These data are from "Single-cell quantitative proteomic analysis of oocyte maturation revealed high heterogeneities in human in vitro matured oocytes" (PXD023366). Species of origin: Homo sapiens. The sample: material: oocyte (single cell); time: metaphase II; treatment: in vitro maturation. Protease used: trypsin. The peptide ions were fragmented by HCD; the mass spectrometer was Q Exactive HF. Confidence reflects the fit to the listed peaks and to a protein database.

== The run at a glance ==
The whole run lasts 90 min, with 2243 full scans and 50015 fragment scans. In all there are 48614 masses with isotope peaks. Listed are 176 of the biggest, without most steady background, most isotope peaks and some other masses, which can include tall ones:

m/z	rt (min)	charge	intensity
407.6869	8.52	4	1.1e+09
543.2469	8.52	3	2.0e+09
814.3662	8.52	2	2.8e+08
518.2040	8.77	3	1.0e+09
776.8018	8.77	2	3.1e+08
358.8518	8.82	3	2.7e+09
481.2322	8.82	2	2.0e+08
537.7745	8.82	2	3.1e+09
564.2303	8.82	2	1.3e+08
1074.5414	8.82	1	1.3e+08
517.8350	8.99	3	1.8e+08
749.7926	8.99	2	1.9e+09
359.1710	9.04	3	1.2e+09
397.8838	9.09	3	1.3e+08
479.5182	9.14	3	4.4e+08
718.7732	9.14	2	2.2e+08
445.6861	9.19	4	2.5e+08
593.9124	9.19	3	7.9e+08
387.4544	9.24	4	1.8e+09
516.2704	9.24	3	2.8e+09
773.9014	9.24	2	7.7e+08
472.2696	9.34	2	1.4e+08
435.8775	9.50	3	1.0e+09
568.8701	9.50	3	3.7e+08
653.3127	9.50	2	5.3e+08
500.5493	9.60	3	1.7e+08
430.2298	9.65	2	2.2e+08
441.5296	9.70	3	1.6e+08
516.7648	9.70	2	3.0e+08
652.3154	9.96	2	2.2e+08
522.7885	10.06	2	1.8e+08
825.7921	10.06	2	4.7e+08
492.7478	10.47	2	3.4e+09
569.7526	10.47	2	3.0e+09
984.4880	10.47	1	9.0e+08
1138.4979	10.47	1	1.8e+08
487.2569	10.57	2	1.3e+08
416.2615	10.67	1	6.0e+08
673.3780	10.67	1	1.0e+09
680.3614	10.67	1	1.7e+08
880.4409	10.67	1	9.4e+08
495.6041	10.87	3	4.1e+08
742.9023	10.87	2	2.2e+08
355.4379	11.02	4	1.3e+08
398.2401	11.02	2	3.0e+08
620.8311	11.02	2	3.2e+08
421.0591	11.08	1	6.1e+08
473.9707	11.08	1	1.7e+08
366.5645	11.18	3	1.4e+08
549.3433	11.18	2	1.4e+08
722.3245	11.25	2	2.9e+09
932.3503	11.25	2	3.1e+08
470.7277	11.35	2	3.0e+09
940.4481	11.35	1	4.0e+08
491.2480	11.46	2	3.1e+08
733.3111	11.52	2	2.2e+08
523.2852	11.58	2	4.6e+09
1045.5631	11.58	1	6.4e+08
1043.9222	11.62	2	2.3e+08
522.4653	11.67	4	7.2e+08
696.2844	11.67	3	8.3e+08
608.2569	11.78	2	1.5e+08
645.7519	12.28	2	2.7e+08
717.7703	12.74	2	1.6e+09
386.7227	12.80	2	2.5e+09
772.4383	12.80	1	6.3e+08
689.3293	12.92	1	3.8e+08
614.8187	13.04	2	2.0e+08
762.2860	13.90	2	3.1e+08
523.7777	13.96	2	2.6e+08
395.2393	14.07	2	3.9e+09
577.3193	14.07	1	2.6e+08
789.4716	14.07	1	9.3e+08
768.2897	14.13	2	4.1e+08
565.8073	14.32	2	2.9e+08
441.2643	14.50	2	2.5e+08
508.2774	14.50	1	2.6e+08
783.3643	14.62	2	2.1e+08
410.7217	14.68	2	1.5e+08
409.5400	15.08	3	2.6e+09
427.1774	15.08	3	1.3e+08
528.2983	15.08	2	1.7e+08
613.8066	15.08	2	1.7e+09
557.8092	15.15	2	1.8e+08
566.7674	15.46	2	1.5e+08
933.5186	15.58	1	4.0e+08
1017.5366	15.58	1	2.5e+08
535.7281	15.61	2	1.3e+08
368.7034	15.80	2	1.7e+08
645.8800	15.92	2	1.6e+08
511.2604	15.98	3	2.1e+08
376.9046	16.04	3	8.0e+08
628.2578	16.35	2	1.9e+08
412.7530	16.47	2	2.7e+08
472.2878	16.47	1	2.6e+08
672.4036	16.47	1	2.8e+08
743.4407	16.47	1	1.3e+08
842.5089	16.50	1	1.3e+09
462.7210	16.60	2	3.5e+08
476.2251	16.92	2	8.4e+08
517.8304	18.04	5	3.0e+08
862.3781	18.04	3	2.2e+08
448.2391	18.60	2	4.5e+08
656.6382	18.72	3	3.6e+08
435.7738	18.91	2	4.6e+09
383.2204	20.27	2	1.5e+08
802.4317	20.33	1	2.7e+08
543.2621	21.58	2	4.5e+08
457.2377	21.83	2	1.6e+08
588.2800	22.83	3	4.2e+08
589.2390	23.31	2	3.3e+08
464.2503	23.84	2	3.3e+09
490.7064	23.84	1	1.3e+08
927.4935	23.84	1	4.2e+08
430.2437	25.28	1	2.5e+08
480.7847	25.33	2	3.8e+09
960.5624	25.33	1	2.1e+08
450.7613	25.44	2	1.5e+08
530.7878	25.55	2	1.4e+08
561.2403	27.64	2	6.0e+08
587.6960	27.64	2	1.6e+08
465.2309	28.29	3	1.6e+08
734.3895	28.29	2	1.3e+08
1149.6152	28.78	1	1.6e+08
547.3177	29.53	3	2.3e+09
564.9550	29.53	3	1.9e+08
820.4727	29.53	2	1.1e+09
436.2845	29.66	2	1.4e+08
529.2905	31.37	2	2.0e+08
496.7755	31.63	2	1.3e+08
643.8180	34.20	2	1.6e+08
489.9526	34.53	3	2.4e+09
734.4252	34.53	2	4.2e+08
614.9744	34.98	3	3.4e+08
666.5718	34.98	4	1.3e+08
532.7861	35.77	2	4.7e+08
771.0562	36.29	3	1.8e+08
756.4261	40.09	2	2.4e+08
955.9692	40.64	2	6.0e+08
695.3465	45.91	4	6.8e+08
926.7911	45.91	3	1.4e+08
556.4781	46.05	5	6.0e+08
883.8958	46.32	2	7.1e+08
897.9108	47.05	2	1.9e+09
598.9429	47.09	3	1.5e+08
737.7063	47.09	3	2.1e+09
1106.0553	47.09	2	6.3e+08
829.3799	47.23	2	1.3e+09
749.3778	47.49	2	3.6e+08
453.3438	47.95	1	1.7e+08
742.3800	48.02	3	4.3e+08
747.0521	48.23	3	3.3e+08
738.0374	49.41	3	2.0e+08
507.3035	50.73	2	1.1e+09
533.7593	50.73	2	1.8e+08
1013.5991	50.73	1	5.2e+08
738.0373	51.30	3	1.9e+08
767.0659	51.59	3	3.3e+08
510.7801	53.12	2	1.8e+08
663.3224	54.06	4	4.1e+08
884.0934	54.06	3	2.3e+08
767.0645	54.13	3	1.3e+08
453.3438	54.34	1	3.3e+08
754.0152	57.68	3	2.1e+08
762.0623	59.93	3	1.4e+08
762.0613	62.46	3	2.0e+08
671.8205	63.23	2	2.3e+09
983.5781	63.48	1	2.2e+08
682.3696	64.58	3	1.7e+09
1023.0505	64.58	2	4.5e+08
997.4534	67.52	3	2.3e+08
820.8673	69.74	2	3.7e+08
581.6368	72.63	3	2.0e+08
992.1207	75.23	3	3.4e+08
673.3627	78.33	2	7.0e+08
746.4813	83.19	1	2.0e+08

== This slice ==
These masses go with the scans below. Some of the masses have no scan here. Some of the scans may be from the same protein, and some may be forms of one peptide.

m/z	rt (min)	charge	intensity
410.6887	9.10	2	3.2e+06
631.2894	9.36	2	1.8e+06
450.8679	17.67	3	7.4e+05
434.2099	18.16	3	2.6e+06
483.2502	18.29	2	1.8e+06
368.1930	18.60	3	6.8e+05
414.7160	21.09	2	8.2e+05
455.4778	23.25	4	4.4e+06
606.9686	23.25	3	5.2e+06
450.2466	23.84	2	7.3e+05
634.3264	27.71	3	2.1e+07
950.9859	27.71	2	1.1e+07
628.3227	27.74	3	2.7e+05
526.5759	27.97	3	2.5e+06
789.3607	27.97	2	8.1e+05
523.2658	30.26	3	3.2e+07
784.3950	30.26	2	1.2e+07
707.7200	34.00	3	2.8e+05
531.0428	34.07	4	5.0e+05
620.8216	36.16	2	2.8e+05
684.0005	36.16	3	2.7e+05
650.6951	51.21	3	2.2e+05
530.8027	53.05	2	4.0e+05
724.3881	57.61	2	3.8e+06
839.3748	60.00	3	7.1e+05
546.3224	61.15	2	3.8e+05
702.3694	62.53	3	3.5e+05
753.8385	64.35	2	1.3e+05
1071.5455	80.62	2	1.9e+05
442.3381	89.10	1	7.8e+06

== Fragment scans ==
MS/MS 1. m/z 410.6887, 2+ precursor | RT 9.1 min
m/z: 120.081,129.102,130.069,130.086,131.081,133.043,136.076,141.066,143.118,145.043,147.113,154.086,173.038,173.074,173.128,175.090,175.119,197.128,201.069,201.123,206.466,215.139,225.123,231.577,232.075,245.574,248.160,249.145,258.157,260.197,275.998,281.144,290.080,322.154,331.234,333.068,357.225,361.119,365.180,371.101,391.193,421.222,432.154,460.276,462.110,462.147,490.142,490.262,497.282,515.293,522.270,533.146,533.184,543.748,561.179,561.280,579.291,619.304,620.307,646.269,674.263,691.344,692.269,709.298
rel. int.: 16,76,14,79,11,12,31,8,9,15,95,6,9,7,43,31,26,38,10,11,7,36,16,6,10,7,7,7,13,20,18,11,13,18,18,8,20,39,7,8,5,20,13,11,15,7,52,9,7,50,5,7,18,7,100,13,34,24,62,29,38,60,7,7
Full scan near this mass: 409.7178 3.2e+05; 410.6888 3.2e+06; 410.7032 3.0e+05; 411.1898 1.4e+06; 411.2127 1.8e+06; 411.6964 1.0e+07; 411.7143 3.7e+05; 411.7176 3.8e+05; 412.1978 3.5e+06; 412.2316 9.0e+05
Ion assignments: no assignments
Candidate: no peptide assigned

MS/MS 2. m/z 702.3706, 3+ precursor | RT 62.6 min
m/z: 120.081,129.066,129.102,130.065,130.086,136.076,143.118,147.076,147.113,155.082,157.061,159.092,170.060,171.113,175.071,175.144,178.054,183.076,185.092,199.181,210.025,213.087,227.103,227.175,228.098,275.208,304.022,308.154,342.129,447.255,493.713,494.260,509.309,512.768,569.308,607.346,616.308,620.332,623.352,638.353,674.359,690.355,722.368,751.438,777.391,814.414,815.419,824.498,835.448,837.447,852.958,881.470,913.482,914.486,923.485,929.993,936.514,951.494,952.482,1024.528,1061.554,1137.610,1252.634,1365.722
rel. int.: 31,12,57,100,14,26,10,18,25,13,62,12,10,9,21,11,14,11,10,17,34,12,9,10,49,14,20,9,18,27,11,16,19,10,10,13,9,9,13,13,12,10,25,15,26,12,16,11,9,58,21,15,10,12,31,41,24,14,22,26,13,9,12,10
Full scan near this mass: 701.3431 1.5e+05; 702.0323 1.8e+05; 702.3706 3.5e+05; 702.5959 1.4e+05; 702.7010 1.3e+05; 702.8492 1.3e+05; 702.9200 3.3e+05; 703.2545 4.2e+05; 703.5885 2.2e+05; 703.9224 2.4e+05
Ion assignments:
| m/z | ion |
|---|---|
| 147.113 | y1 +K |
| 275.208 | y2 +K |
| 1024.528 | y8 |
| 512.768 | y8 2+ |
| 1137.610 | y9 +L |
| 569.308 | y9 2+ |
| 1252.634 | y10 +D |
| 690.355 | b11 2+ |
| 815.419 | b13 2+ +SY |
| 129.102 | y1-H2O |
| 130.086 | y1-NH3 |
| 620.332 | y5-NH3 |
| 623.352 | b5-NH3 |
| 1061.554 | b9-H2O |
| 136.076 | imm(Y) |
| 159.092 | imm(W) |
Candidate: IERIQNPDLWNSYQAKK as its M+2 isotope (likely)
From: Protein mono-ADP-ribosyltransferase PARP14 (PARP14, Q460N5), if the peptide is right

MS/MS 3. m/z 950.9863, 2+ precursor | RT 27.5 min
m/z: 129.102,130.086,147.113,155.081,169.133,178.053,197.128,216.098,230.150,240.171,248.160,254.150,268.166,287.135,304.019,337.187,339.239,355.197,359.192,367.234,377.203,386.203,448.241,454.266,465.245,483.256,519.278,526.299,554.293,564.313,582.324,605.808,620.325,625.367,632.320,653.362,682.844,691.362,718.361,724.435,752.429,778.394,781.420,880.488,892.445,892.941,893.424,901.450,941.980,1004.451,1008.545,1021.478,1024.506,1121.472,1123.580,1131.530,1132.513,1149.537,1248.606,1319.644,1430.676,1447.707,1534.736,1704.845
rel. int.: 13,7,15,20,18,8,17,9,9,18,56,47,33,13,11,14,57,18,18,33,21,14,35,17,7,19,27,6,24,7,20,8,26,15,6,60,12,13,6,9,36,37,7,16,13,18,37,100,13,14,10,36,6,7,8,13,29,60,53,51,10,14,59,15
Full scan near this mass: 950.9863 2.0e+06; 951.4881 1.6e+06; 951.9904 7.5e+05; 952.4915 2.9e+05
Ion assignments:
| m/z | ion |
|---|---|
| 147.113 | y1 +K |
| 248.160 | y2 +T |
| 377.203 | y3 +E |
| 448.241 | y4 +A |
| 519.278 | y5 +A |
| 620.325 | y6 +T |
| 691.362 | y7 +A |
| 778.394 | y8 +S |
| 893.424 | y9 +D |
| 1021.478 | y10 +Q |
| 1149.537 | y11 +Q |
| 1248.606 | y12 +V |
| 1319.644 | y13 +A |
| 1447.707 | y14 +Q |
| 1534.736 | y15 +S |
| 1704.845 | y17 +GI |
| 901.450 | y18 2+ +P |
| 197.128 | b2 +VP |
| 254.150 | b3 +G |
| 367.234 | b4 +I |
| 454.266 | b5 +S |
| 582.324 | b6 +Q |
| 653.362 | b7 +A |
| 752.429 | b8 +V |
| 880.488 | b9 +Q |
| 1008.545 | b10 +Q |
| 1123.580 | b11 +D |
| 129.102 | y1-H2O |
| 130.086 | y1-NH3 |
| 230.150 | y2-H2O |
| 359.192 | y3-H2O |
| 1004.451 | y10-NH3 |
| 1131.530 | y11-H2O |
| 1132.513 | y11-NH3 |
| 1430.676 | y14-NH3 |
| 892.445 | y18-H2O 2+ |
| 892.941 | y18-NH3 2+ |
| 564.313 | b6-H2O |
| 169.133 | a2 |
| 339.239 | a4 |
| 625.367 | a7 |
| 724.435 | a8 |
| 941.980 | prec-H2O 2+ |
| 155.081 | internal PG |
| 216.098 | internal SQ |
| 268.166 | internal PGI |
| 287.135 | internal SQA |
| 355.197 | internal PGIS |
| 386.203 | internal GISQ |
| 483.256 | internal PGISQ |
| 554.293 | internal PGISQA |
Candidate: VPGISQAVQQDSATAAETK (confident)
From: NACHT, LRR and PYD domains-containing protein 5 (NLRP5, P59047)

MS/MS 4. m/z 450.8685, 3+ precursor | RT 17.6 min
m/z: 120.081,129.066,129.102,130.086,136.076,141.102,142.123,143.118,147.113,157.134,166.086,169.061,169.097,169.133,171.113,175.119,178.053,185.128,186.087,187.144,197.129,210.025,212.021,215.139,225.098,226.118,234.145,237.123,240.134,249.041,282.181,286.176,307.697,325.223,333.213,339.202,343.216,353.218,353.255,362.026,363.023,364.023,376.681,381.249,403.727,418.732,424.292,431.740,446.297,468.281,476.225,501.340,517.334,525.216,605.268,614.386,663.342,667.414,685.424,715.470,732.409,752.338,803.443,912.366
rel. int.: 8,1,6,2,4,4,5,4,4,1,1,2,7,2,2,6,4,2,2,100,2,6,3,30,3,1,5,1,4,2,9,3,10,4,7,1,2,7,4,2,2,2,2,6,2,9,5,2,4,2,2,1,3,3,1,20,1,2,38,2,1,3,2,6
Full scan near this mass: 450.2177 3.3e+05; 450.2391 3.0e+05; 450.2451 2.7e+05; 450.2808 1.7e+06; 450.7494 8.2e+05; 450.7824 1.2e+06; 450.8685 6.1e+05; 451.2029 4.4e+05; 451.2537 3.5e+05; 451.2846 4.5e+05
Ion assignments:
| m/z | ion |
|---|---|
| 175.119 | y1 +R |
| 476.225 | y3 +WD |
| 605.268 | y4 +E |
| 752.338 | y5 +F |
| 912.366 | y6 +C(cam) |
| 525.216 | y7 2+ +H |
| 215.139 | b2 +LT |
| 197.129 | b2-H2O |
| 187.144 | a2 |
| 225.098 | internal SH |
| 120.081 | imm(F) |
Candidate: LTSHC(cam)FEWDR (confident)
From: Disks large-associated protein 5 (DLGAP5, Q15398)
Probably mixed in: TIAPALVSK/2 at m/z 450.28, with y1 147.113, y2 234.145, b3 286.176, y3 333.213, y4 446.297, y5 517.334, y6 614.386, y7 685.424

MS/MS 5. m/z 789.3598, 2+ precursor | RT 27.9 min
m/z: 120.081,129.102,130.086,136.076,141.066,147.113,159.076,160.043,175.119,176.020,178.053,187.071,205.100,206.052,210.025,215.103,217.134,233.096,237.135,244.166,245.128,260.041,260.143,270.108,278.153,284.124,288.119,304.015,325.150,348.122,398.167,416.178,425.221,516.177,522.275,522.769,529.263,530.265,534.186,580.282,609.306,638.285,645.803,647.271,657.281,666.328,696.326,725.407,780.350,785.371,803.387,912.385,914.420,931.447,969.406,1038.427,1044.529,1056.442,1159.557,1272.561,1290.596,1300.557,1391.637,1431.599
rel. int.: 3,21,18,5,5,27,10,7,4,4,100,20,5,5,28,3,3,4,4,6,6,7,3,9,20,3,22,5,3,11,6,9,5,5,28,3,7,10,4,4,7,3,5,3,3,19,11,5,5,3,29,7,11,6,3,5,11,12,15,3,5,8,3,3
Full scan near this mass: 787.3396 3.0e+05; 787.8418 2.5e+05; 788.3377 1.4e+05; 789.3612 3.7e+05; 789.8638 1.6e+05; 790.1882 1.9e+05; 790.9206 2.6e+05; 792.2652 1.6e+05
Ion assignments:
| m/z | ion |
|---|---|
| 147.113 | y1 +K |
| 278.153 | y2 +M |
| 425.221 | y3 +F |
| 522.275 | y4 +P |
| 609.306 | y5 +S |
| 666.328 | y6 +G |
| 803.387 | y7 +H |
| 931.447 | y8 +Q |
| 1044.529 | y9 +L |
| 522.769 | y9 2+ |
| 1159.557 | y10 +D |
| 580.282 | y10 2+ |
| 1290.596 | y11 +M |
| 645.803 | y11 2+ |
| 1391.637 | y12 +T |
| 696.326 | y12 2+ |
| 187.071 | b2 +GE |
| 288.119 | b3 +T |
| 534.186 | b5 +MD |
| 647.271 | b6 +L |
| 912.385 | b8 +QH |
| 969.406 | b9 +G |
| 1056.442 | b10 +S |
| 1300.557 | b12 +PF |
| 1431.599 | b13 +M |
| 129.102 | y1-H2O |
| 130.086 | y1-NH3 |
| 260.143 | y2-H2O |
| 785.371 | y7-H2O |
| 914.420 | y8-NH3 |
| 270.108 | b3-H2O |
| 516.177 | b5-H2O |
| 1038.427 | b10-H2O |
| 159.076 | a2 |
| 1272.561 | a12 |
| 780.350 | prec-H2O 2+ |
| 205.100 | internal TM-CO |
| 217.134 | internal PF-CO |
| 233.096 | internal TM |
| 245.128 | internal PF |
| 348.122 | internal TMD |
| 120.081 | imm(F) |
Candidate: GETMDLQHGSPFMK (confident)
From: L-lactate dehydrogenase A-like 6A (LDHAL6A, Q6ZMR3)

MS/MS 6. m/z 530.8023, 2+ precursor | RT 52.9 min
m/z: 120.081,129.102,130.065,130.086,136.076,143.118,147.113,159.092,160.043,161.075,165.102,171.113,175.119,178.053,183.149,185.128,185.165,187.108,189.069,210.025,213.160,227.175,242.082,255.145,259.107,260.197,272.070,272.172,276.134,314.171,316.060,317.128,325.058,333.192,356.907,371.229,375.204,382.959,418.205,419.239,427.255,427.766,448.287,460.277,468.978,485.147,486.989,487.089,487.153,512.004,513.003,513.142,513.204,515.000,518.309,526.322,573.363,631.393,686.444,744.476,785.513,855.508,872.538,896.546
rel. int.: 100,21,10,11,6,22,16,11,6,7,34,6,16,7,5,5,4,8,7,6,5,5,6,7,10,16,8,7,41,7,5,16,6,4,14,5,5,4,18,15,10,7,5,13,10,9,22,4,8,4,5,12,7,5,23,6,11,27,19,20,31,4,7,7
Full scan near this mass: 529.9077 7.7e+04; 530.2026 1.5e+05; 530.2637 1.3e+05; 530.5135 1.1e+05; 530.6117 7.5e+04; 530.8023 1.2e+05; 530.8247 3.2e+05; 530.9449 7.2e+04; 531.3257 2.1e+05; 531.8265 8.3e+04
Ion assignments:
| m/z | ion |
|---|---|
| 175.119 | y1 +R |
| 272.172 | y2 +P |
| 419.239 | y3 +F |
| 518.309 | y4 +V |
| 631.393 | y5 +L |
| 744.476 | y6 +L |
| 872.538 | y7 +Q |
| 189.069 | b2 +GM |
| 317.128 | b3 +Q |
| 255.145 | y2-NH3 |
| 855.508 | y7-NH3 |
| 161.075 | a2 |
| 120.081 | imm(F) |
Candidate: GMQLLVFPR (confident)
From: Zona pellucida sperm-binding protein 1 (ZP1, P60852)

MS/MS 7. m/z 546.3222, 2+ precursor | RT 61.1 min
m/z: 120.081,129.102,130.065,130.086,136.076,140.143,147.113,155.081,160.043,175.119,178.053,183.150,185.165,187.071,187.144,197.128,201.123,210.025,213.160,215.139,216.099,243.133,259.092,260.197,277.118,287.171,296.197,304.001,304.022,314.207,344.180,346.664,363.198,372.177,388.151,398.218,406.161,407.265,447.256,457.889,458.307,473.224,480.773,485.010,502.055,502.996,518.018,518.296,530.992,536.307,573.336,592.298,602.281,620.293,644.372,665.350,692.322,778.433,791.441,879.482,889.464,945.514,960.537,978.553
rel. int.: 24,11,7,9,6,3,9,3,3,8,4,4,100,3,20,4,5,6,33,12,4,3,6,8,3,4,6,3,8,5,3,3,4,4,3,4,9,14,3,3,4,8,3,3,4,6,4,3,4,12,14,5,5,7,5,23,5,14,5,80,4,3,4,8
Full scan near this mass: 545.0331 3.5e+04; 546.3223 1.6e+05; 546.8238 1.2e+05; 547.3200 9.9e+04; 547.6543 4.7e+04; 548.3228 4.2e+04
Ion assignments:
| m/z | ion |
|---|---|
| 147.113 | y1 +K |
| 260.197 | y2 +L |
| 407.265 | y3 +F |
| 536.307 | y4 +E |
| 665.350 | y5 +E |
| 778.433 | y6 +L |
| 879.482 | y7 +T |
| 978.553 | y8 +V |
| 213.160 | b2 +LV |
| 314.207 | b3 +T |
| 129.102 | y1-H2O |
| 130.086 | y1-NH3 |
| 518.296 | y4-H2O |
| 960.537 | y8-H2O |
| 480.773 | y8-H2O 2+ |
| 296.197 | b3-H2O |
| 185.165 | a2 |
| 187.144 | internal TL-CO |
| 197.128 | internal TL-H2O |
| 201.123 | internal VT |
| 215.139 | internal TL |
| 243.133 | internal LE |
| 259.092 | internal EE |
| 277.118 | internal EF |
| 344.180 | internal TLE |
| 372.177 | internal LEE |
| 388.151 | internal EEF-H2O |
| 406.161 | internal EEF |
| 473.224 | internal TLEE |
| 120.081 | imm(F) |
Candidate: LVTLEEFLK (confident)
From: Nucleobindin-2 (NUCB2, P80303)

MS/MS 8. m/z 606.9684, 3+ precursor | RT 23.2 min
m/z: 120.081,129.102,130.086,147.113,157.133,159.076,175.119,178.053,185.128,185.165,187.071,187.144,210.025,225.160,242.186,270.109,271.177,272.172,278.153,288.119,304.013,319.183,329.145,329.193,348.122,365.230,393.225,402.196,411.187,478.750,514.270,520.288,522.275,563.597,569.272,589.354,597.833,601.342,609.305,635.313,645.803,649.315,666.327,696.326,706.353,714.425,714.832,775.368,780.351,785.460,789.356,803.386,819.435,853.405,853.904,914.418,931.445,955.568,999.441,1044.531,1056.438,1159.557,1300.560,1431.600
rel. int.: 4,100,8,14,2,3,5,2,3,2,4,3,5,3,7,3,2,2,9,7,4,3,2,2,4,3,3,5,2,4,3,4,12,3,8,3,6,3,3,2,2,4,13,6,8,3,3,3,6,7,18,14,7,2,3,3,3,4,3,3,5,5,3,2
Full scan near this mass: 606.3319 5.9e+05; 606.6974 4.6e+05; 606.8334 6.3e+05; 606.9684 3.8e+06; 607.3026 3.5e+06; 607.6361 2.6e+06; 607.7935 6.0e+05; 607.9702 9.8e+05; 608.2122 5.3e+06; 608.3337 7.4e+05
Relative to scan 5, this peptide measures about 241.18 Da heavier. Shared peaks include scan 5's y5, y6, y7, y8, y9, y10, y11 2+ and y12 2+. Shifted by that mass: scan 5's b5 to 775.368 (b7 here).
Ion assignments:
| m/z | ion |
|---|---|
| 147.113 | y1 +K |
| 278.153 | y2 +M |
| 522.275 | y4 +PF |
| 609.305 | y5 +S |
| 666.327 | y6 +G |
| 803.386 | y7 +H |
| 402.196 | y7 2+ |
| 931.445 | y8 +Q |
| 1044.531 | y9 +L |
| 1159.557 | y10 +D |
| 645.803 | y11 2+ +M |
| 696.326 | y12 2+ +T |
| 789.356 | y14 2+ +GE |
| 853.405 | y15 2+ +K |
| 569.272 | y15 3+ |
| 242.186 | b2 +LK |
| 775.368 | b7 |
| 649.315 | b12 2+ |
| 129.102 | y1-H2O |
| 130.086 | y1-NH3 |
| 914.418 | y8-NH3 |
| 780.351 | y14-H2O 2+ |
| 225.160 | b2-NH3 |
| 270.109 | internal GET-H2O |
| 288.119 | internal GET |
| 348.122 | internal TMD |
| 120.081 | imm(F) |
| 853.904 | y15 2+ isotope |
Candidate: LKGETMDLQHGSPFMK (confident)
From: L-lactate dehydrogenase A-like 6A (LDHAL6A, Q6ZMR3)
Probably mixed in: QEAVALLQGQR/2 at m/z 606.84, with y1 175.119, b3 329.145, y5 601.342, y6 714.425, y7 785.460, y9 955.568

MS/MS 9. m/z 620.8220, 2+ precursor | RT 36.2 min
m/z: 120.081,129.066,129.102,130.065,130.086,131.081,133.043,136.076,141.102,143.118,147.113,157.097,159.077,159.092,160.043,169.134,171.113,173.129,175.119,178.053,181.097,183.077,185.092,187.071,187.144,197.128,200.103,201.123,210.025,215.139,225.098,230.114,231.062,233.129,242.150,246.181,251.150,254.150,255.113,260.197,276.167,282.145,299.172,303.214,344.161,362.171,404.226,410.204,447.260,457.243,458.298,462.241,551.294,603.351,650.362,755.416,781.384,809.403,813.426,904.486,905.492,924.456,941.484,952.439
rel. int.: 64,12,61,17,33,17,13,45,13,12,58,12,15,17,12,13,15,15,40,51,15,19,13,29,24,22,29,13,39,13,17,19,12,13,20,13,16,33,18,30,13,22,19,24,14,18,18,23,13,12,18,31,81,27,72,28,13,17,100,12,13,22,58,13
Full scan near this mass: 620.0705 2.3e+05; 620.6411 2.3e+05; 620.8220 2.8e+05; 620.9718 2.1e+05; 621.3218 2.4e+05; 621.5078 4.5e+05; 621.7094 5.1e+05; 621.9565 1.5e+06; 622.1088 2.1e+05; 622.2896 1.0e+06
Ion assignments:
| m/z | ion |
|---|---|
| 175.119 | y1 +R |
| 276.167 | y2 +T |
| 404.226 | y3 +Q |
| 551.294 | y4 +F |
| 650.362 | y5 +V |
| 813.426 | y6 +Y |
| 941.484 | y7 +Q |
| 187.071 | b2 +EG |
| 924.456 | y7-NH3 |
| 462.241 | y7-H2O 2+ |
| 282.145 | b3-H2O |
| 410.204 | b4-H2O |
| 159.077 | a2 |
| 299.172 | internal GIQ |
| 120.081 | imm(F) |
| 136.076 | imm(Y) |
Candidate: EGIQYVFQTR (confident)
From: Alanine--glyoxylate aminotransferase (AGXT, P21549)

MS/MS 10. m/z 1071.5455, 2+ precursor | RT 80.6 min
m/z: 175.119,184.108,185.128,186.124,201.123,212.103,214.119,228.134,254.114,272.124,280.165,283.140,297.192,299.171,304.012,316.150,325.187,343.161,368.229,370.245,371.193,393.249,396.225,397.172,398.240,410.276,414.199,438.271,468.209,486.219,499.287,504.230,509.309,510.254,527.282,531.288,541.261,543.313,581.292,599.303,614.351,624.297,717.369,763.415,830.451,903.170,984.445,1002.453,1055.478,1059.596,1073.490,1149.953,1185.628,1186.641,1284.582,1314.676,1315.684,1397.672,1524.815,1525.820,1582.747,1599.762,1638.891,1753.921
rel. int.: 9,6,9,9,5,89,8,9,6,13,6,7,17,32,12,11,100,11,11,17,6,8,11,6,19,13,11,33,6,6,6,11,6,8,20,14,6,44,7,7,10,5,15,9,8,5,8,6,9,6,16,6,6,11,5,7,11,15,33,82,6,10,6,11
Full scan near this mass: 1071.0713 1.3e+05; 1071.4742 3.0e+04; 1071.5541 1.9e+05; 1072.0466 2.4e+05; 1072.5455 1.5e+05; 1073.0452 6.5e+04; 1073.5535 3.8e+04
Ion assignments:
| m/z | ion |
|---|---|
| 543.313 | y5 |
| 614.351 | y6 +A |
| 185.128 | b2 +AL |
| 299.171 | b3 +N |
| 398.240 | b4 +V |
| 527.282 | b5 +E |
| 1599.762 | b16 |
| 201.123 | y2-H2O |
| 510.254 | b5-NH3 |
| 1582.747 | b16-NH3 |
| 370.245 | a4 |
| 499.287 | a5 |
Candidate: ALNVEPDGTGLTC(cam)SLAPNIIS (probable)
From: Peroxiredoxin-5, mitochondrial (PRDX5, P30044)

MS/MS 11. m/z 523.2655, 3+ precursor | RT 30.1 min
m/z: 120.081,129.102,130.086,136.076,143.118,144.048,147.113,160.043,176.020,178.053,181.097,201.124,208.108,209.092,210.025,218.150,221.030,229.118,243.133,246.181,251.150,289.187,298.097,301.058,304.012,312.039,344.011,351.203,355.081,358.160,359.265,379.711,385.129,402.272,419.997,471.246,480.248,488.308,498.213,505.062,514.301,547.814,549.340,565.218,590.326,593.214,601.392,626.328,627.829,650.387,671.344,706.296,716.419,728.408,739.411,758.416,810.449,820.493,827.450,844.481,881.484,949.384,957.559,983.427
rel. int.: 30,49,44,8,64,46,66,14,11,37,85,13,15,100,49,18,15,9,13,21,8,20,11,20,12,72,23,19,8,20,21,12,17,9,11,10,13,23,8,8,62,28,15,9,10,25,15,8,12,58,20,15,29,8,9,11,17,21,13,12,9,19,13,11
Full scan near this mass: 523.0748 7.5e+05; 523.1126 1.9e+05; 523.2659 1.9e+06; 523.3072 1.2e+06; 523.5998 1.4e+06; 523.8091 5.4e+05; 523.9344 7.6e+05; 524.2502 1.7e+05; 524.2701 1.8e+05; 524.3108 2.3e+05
Ion assignments:
| m/z | ion |
|---|---|
| 147.113 | y1 +K |
| 246.181 | y2 +V |
| 359.265 | y3 +L |
| 488.308 | y4 +E |
| 601.392 | y5 +L |
| 716.419 | y6 +D |
| 844.481 | y7 +Q |
| 957.559 | y8 +L |
| 547.814 | y9 2+ +H |
| 627.829 | y10 2+ +C(cam) |
| 671.344 | y11 2+ +S |
| 480.248 | y12 3+ +P |
| 129.102 | y1-H2O |
| 130.086 | y1-NH3 |
| 827.450 | y7-NH3 |
| 209.092 | b2-H2O |
| 593.214 | b5-H2O |
| 706.296 | b6-H2O |
| 949.384 | b8-H2O |
| 358.160 | internal DLE |
| 385.129 | internal SC(cam)H |
| 471.246 | internal DLEL |
| 498.213 | internal SC(cam)HL |
Candidate: EPSC(cam)HLQDLELVK (confident)
From: NACHT, LRR and PYD domains-containing protein 5 (NLRP5, P59047)

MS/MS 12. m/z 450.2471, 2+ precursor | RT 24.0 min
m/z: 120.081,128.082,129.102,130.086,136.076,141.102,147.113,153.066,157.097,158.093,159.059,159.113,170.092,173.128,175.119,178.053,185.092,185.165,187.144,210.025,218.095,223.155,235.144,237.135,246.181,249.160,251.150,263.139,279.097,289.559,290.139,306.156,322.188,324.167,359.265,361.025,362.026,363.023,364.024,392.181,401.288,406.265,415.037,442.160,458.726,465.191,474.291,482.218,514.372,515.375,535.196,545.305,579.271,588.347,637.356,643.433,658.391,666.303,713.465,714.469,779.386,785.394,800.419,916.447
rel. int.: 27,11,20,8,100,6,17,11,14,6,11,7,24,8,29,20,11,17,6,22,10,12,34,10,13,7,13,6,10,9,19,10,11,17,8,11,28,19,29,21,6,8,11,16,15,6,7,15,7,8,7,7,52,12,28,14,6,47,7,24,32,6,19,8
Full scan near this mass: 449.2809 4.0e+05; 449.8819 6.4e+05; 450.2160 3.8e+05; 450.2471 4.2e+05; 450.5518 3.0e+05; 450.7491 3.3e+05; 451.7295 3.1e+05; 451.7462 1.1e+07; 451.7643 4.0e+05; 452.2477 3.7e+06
Ion assignments:
| m/z | ion |
|---|---|
| 147.113 | y1 +K |
| 246.181 | y2 +V |
| 359.265 | y3 +L |
| 474.291 | y4 +D |
| 637.356 | y5 +Y |
| 800.419 | y6 +Y |
| 263.139 | b2 +VY |
| 129.102 | y1-H2O |
| 130.086 | y1-NH3 |
| 235.144 | a2 |
| 392.181 | internal YDL |
| 442.160 | internal YYD |
| 136.076 | imm(Y) |
Candidate: VYYDLVK (confident)
From: 2-oxoglutarate dehydrogenase-like, mitochondrial (OGDHL, Q9ULD0)

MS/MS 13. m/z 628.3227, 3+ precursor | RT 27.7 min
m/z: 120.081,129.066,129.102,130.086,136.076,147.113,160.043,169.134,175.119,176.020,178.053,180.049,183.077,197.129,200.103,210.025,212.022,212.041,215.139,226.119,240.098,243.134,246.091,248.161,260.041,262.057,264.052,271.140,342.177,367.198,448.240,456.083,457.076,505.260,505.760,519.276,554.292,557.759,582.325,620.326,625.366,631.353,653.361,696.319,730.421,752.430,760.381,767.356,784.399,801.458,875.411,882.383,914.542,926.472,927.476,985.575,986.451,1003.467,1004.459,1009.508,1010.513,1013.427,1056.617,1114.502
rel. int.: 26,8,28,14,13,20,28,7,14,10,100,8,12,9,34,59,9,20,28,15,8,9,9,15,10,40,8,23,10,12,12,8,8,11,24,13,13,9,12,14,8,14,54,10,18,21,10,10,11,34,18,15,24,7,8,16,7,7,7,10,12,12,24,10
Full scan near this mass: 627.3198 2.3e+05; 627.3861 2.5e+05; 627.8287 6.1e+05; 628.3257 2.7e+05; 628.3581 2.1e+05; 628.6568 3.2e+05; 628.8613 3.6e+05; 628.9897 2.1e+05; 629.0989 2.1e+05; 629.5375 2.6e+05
Relative to scan 3, the neutral mass is about 18.01 Da lighter. Recurring here: that scan's b6, b7, b8, y1, y2, y4, y5 and y6. Shifted by that mass: that scan's y8 to 760.381, y9 to 875.411, y10 to 1003.467.
Ion assignments:
| m/z | ion |
|---|---|
| 147.113 | y1 +K |
| 248.161 | y2 +T |
| 448.240 | y4 +AE |
| 519.276 | y5 +A |
| 620.326 | y6 +T |
| 760.381 | y8 +S(-h2o)A |
| 875.411 | y9 +D |
| 1003.467 | y10 +Q |
| 197.129 | b2 +VP |
| 582.325 | b6 |
| 653.361 | b7 +A |
| 752.430 | b8 +V |
| 129.102 | y1-H2O |
| 130.086 | y1-NH3 |
| 986.451 | y10-NH3 |
| 1114.502 | y11-NH3 |
| 557.759 | y11-NH3 2+ |
| 169.134 | a2 |
| 625.366 | a7 |
| 554.292 | internal PGISQA |
Candidate: VPGISQAVQQDS(-h2o)ATAAETK (likely); VPGISQAVQQD(-h2o)SATAAETK (unlikely)
From: NACHT, LRR and PYD domains-containing protein 5 (NLRP5, P59047)

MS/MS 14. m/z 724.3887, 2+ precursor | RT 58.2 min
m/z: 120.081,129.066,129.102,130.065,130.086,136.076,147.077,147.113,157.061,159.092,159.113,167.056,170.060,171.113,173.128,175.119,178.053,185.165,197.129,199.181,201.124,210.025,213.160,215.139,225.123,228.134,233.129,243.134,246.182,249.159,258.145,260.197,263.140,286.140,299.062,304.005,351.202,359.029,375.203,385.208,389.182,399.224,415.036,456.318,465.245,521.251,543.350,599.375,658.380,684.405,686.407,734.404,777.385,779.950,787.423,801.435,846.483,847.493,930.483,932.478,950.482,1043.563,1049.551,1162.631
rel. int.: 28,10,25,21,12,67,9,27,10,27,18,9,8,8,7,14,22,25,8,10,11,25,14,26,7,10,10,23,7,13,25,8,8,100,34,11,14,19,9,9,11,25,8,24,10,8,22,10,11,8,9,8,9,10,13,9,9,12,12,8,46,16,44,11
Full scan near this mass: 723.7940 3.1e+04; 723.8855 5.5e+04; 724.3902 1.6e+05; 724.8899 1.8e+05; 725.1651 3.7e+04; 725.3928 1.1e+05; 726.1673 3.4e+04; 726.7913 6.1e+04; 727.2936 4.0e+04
Ion assignments:
| m/z | ion |
|---|---|
| 147.113 | y1 +K |
| 246.182 | y2 +V |
| 456.318 | y4 +PL |
| 543.350 | y5 +S |
| 658.380 | y6 +D |
| 787.423 | y7 +E |
| 950.482 | y8 +Y |
| 1049.551 | y9 +V |
| 1162.631 | y10 +I |
| 286.140 | b3 +DGL |
| 399.224 | b4 +I |
| 129.102 | y1-H2O |
| 130.086 | y1-NH3 |
| 385.208 | y7-H2O 2+ |
| 932.478 | y8-H2O |
| 258.145 | a3 |
| 171.113 | internal GL |
| 185.165 | internal IV-CO |
| 213.160 | internal IV |
| 263.140 | internal VY |
| 136.076 | imm(Y) |
Candidate: DGLIVYEDSPLVK (confident)
From: von Willebrand factor A domain-containing protein 8 (VWA8, A3KMH1)

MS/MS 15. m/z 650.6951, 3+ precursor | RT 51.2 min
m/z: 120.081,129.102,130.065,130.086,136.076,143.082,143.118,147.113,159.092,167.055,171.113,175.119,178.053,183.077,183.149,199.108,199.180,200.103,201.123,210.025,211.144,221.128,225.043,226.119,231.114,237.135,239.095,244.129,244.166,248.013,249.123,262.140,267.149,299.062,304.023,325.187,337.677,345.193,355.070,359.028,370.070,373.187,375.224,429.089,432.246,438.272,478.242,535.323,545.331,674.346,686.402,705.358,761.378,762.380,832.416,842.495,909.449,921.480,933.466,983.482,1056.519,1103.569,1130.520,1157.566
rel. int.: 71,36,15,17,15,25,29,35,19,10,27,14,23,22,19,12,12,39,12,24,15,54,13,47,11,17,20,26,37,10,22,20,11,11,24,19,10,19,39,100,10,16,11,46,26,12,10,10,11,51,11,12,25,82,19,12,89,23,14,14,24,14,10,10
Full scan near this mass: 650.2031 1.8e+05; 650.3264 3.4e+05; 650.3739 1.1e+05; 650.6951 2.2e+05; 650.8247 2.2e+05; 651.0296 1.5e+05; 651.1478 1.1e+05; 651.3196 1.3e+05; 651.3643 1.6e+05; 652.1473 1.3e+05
Ion assignments:
| m/z | ion |
|---|---|
| 147.113 | y1 +K |
| 674.346 | y8 |
| 337.677 | y8 2+ |
| 761.378 | y9 +S |
| 832.416 | y10 +A |
| 933.466 | y11 +T |
| 1103.569 | y13 +GL |
| 200.103 | b2 +AQ |
| 129.102 | y1-H2O |
| 130.086 | y1-NH3 |
| 183.077 | b2-NH3 |
Candidate: AQPLPQVLGLTASPGTGGASK (probable)
From: ATP-dependent RNA helicase DHX58 (DHX58, Q96C10)
Probably mixed in: AATFFGC(cam)IGIDK/2 at m/z 650.33, with b2 143.082, b3 244.129, y2 262.140, y3 375.224, y4 432.246, y5 545.331, y6 705.358, y7 762.380, y8 909.449, y9 1056.519, y10 1157.566

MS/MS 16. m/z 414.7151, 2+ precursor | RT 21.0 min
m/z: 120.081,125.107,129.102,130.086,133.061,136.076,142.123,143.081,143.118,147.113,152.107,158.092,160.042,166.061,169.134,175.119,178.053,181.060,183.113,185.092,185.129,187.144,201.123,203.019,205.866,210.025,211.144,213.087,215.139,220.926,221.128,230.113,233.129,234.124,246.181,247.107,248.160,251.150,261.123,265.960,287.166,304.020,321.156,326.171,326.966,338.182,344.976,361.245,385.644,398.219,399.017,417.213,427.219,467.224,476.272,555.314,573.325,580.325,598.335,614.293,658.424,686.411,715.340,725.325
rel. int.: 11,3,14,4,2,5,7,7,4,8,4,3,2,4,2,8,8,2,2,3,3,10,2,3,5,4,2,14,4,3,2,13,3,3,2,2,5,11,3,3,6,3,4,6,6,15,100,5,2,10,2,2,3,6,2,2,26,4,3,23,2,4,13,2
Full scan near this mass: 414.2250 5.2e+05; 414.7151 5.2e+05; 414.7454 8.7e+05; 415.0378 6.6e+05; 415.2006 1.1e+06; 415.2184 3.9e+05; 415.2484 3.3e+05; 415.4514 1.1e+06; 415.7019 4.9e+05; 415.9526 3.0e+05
Ion assignments:
| m/z | ion |
|---|---|
| 147.113 | y1 +K |
| 248.160 | y2 +T |
| 715.340 | y6 |
| 201.123 | b2 +LS |
| 467.224 | b4 +EH |
| 129.102 | y1-H2O |
| 130.086 | y1-NH3 |
| 183.113 | b2-H2O |
Candidate: LSEHNTK (likely)
From: Ubiquitin carboxyl-terminal hydrolase 45 (USP45, Q70EL2), if the peptide is right
Probably mixed in: AALPDLTK/2 at m/z 414.75, with b2 143.081, y3 361.245, y4 476.272, y5 573.325, y6 686.411

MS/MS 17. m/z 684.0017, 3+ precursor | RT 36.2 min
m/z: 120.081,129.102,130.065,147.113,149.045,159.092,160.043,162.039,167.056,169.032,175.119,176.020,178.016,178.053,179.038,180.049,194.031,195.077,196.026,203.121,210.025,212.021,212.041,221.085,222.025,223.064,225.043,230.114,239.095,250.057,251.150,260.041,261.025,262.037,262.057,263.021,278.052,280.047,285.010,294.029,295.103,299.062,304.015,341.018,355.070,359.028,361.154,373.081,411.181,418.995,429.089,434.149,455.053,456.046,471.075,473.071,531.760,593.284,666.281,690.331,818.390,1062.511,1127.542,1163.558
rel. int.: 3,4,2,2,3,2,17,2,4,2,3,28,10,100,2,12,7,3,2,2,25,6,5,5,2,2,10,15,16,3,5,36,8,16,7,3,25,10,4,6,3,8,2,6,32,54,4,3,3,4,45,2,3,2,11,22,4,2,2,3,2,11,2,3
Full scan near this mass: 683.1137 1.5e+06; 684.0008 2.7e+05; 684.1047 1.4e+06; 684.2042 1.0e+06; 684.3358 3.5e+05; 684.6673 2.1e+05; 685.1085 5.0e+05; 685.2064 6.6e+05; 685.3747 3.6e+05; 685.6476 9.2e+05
Ion assignments:
| m/z | ion |
|---|---|
| 175.119 | y1 +R |
| 690.331 | y5 |
| 818.390 | y6 +Q |
| 1062.511 | y8 +PF |
| 531.760 | y8 2+ |
| 1163.558 | y9 +T |
| 230.114 | b2 +TQ |
| 361.154 | b3 +M |
| 120.081 | imm(F) |
Candidate: TQMVALDGATPFQSHYQR (probable)
From: Zona pellucida sperm-binding protein 1 (ZP1, P60852)

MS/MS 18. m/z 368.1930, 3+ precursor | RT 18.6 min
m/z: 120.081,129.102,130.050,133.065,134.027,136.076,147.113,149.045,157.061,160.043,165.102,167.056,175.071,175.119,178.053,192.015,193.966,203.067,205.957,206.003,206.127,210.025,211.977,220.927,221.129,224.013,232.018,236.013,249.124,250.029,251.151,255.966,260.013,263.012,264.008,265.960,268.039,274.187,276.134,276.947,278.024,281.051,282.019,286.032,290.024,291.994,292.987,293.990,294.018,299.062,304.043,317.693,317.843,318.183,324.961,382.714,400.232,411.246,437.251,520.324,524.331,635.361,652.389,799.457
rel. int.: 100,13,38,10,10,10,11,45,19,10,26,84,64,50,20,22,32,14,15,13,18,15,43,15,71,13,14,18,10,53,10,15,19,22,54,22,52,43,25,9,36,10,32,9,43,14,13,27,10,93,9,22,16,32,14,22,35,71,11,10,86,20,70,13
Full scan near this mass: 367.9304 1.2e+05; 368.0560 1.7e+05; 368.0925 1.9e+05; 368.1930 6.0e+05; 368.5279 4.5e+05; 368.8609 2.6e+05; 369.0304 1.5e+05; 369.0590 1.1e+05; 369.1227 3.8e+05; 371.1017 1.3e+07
Ion assignments:
| m/z | ion |
|---|---|
| 175.119 | y1 +R |
| 274.187 | y2 +V |
| 411.246 | y3 +H |
| 206.127 | y3 2+ |
| 524.331 | y4 +L |
| 652.389 | y5 +Q |
| 799.457 | y6 +F |
| 400.232 | y6 2+ |
| 203.067 | b2 +DS |
| 635.361 | y5-NH3 |
| 318.183 | y5-NH3 2+ |
| 175.071 | a2 |
| 120.081 | imm(F) |
Candidate: DSTFQLHVR (confident)
From: Zona pellucida sperm-binding protein 1 (ZP1, P60852)

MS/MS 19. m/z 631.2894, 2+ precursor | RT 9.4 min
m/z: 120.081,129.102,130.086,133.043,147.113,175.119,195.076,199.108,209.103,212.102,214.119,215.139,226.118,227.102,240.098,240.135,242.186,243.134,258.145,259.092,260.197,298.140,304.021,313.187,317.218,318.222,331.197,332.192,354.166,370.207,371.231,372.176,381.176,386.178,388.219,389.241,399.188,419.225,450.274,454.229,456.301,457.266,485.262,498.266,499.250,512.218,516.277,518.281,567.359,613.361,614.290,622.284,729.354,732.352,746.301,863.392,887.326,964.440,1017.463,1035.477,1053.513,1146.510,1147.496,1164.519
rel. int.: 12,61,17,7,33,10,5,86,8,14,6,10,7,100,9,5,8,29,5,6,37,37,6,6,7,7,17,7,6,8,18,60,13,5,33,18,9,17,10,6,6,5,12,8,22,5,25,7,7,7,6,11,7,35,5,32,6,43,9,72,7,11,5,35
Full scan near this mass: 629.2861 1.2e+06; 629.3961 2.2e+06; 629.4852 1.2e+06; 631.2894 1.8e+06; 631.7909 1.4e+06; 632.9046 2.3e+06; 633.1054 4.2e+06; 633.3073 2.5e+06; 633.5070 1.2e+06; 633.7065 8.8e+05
Ion assignments:
| m/z | ion |
|---|---|
| 147.113 | y1 +K |
| 331.197 | y3 +PS |
| 388.219 | y4 +G |
| 516.277 | y5 +Q |
| 732.352 | y7 +TD |
| 863.392 | y8 +M |
| 964.440 | y9 +T |
| 1035.477 | y10 +A |
| 1164.519 | y11 +E |
| 227.102 | b2 +PE |
| 298.140 | b3 +A |
| 399.188 | b4 +T |
| 746.301 | b7 +MTD |
| 129.102 | y1-H2O |
| 130.086 | y1-NH3 |
| 313.187 | y3-H2O |
| 370.207 | y4-H2O |
| 498.266 | y5-H2O |
| 499.250 | y5-NH3 |
| 1017.463 | y10-H2O |
| 1146.510 | y11-H2O |
| 1147.496 | y11-NH3 |
| 381.176 | b4-H2O |
| 512.218 | b5-H2O |
| 199.108 | a2 |
| 622.284 | prec-H2O 2+ |
Candidate: PEATMTDQGPSK (confident)
From: NACHT, LRR and PYD domains-containing protein 5 (NLRP5, P59047)

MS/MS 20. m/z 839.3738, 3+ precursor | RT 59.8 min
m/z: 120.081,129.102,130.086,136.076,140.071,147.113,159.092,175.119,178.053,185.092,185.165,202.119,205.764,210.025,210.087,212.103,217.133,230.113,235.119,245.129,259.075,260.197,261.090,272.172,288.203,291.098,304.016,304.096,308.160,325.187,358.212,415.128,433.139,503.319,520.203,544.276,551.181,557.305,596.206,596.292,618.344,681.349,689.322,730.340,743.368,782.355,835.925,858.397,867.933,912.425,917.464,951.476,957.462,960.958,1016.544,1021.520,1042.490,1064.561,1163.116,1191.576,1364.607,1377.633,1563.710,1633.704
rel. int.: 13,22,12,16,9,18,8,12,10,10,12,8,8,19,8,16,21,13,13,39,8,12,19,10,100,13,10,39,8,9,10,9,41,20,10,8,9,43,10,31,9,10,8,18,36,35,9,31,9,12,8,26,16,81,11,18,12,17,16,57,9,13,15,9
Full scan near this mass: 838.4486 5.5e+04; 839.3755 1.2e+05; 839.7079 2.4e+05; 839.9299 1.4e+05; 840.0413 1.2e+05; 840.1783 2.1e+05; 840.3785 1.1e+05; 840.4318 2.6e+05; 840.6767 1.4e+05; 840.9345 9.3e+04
Ion assignments:
| m/z | ion |
|---|---|
| 175.119 | y1 +R |
| 288.203 | y2 +L |
| 202.119 | y3 2+ +D |
| 557.305 | y5 +PG |
| 743.368 | y7 +GE |
| 858.397 | y8 +D |
| 957.462 | y9 +V |
| 1191.576 | y11 +PH |
| 596.292 | y11 2+ |
| 1377.633 | y13 +GE |
| 689.322 | y13 2+ |
| 1563.710 | y15 +GE |
| 782.355 | y15 2+ |
| 912.425 | y17 2+ +FI |
| 960.958 | y18 2+ +P |
| 1042.490 | y19 2+ +Y |
| 304.096 | b3 +DGM |
| 433.139 | b4 +E |
| 596.206 | b5 +Y |
| 415.128 | b4-H2O |
| 217.133 | internal PF-CO |
| 235.119 | internal PH |
| 245.129 | internal PF |
| 261.090 | internal ME |
| 358.212 | internal PFI |
| 544.276 | internal PFIGE |
| 120.081 | imm(F) |
| 136.076 | imm(Y) |
Candidate: DGMEYPFIGEGEPHVDGEPGDLR (confident)
From: DnaJ homolog subfamily B member 11 (DNAJB11, Q9UBS4)
Probably mixed in: QTIGNSC(cam)GTIGLIHAVANNQDKLGFEDGSVLK/4 at m/z 839.93, with y1 147.113, b2 230.113, y2 260.197, y5 503.319, y6 618.344, y9 951.476, y10 1064.561

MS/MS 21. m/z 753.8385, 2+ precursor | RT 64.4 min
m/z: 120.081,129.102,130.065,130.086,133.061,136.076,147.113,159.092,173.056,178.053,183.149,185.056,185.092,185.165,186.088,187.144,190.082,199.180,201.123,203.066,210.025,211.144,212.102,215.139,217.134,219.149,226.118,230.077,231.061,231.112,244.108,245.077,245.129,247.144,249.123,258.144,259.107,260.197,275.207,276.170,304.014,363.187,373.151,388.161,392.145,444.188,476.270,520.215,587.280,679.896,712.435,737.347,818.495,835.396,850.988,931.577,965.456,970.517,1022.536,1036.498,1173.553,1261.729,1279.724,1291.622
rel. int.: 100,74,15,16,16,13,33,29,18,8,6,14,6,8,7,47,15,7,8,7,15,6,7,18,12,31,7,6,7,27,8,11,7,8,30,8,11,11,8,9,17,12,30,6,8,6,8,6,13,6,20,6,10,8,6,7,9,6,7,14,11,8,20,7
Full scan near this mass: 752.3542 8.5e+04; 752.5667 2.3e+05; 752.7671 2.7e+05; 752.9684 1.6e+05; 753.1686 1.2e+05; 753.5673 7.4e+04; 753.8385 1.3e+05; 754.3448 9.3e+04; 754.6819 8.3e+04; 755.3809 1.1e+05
Ion assignments: no assignments
Candidate: unassigned

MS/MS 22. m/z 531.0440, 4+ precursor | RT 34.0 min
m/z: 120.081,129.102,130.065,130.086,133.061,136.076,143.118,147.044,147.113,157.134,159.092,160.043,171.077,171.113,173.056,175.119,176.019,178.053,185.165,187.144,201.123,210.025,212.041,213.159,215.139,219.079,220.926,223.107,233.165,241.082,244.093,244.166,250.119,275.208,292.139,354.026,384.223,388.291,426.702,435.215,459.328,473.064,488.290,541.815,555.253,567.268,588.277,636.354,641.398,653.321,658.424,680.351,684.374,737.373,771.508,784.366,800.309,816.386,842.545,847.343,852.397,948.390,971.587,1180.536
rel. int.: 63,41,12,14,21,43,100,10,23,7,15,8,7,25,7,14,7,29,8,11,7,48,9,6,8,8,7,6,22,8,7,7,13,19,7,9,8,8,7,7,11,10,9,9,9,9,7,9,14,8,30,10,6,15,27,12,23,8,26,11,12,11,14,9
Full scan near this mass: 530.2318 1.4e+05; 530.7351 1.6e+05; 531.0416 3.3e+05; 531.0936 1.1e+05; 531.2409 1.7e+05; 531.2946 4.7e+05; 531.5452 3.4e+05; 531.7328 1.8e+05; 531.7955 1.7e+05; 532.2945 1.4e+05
Ion assignments:
| m/z | ion |
|---|---|
| 147.113 | y1 +K |
| 275.208 | y2 +K |
| 388.291 | y3 +I |
| 459.328 | y4 +A |
| 658.424 | y6 +QA |
| 771.508 | y7 +I |
| 842.545 | y8 +A |
| 971.587 | y9 +E |
| 636.354 | y12 2+ +GDQ |
| 171.113 | b2 +AV |
| 737.373 | b7 |
| 129.102 | y1-H2O |
| 130.086 | y1-NH3 |
| 641.398 | y6-NH3 |
| 541.815 | y10-NH3 2+ |
| 684.374 | y13-NH3 2+ |
| 567.268 | b11-NH3 2+ |
| 143.118 | a2 |
| 173.056 | internal GD |
| 244.093 | internal DQ |
| 292.139 | internal GPH |
| 384.223 | internal AIQA |
| 680.351 | internal PHQFLG |
| 120.081 | imm(F) |
Candidate: AVGPHQFLGDQEAIQAAIKK (confident)
From: Bisphosphoglycerate mutase (BPGM, P07738)

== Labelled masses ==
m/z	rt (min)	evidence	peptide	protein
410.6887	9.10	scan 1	unknown	-
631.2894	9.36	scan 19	PEATMTDQGPSK	NLRP5
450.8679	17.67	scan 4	LTSHC(cam)FEWDR	DLGAP5
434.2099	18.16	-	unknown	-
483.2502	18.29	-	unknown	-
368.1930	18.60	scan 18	DSTFQLHVR	ZP1
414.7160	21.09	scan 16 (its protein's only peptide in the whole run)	LSEHNTK (uncertain)	USP45, if the peptide is right (rests on one peptide)
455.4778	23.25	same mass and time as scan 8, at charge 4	LKGETMDLQHGSPFMK	LDHAL6A
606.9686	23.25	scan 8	LKGETMDLQHGSPFMK	LDHAL6A
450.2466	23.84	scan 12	VYYDLVK	OGDHL
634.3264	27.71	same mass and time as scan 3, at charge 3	VPGISQAVQQDSATAAETK	NLRP5
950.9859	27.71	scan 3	VPGISQAVQQDSATAAETK	NLRP5
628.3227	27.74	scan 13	VPGISQAVQQDS(-h2o)ATAAETK (site uncertain)	NLRP5
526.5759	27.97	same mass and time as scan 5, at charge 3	GETMDLQHGSPFMK	LDHAL6A
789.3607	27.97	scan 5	GETMDLQHGSPFMK	LDHAL6A
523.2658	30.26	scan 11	EPSC(cam)HLQDLELVK	NLRP5
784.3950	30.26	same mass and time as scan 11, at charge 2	EPSC(cam)HLQDLELVK	NLRP5
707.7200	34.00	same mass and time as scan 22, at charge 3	AVGPHQFLGDQEAIQAAIKK	BPGM
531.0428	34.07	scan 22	AVGPHQFLGDQEAIQAAIKK	BPGM
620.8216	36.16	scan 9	EGIQYVFQTR	AGXT
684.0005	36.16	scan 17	TQMVALDGATPFQSHYQR	ZP1
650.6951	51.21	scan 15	AQPLPQVLGLTASPGTGGASK	DHX58
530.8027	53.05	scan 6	GMQLLVFPR	ZP1
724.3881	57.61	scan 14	DGLIVYEDSPLVK	VWA8
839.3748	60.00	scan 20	DGMEYPFIGEGEPHVDGEPGDLR	DNAJB11
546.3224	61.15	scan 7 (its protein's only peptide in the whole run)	LVTLEEFLK	NUCB2 (rests on one peptide)
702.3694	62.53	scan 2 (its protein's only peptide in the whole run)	IERIQNPDLWNSYQAKK as its M+2 isotope (uncertain)	PARP14, if the peptide is right (rests on one peptide)
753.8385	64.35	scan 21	unknown	-
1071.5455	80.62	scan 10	ALNVEPDGTGLTC(cam)SLAPNIIS	PRDX5
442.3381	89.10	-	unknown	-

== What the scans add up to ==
- Scans 3, 11, 13 and 19: 3 peptides of NACHT, LRR and PYD domains-containing protein 5 (NLRP5, P59047). These scans cover residues 154-165, 168-186 and 1034-1046 of its 1200 residues.
- Scans 5 and 8: 2 peptides of L-lactate dehydrogenase A-like 6A (LDHAL6A, Q6ZMR3). These scans cover residues 58-73 of its 332 residues.
- Scans 6, 17 and 18: 3 peptides of Zona pellucida sperm-binding protein 1 (ZP1, P60852). These scans cover residues 47-55, 367-375 and 487-504 of its 638 residues.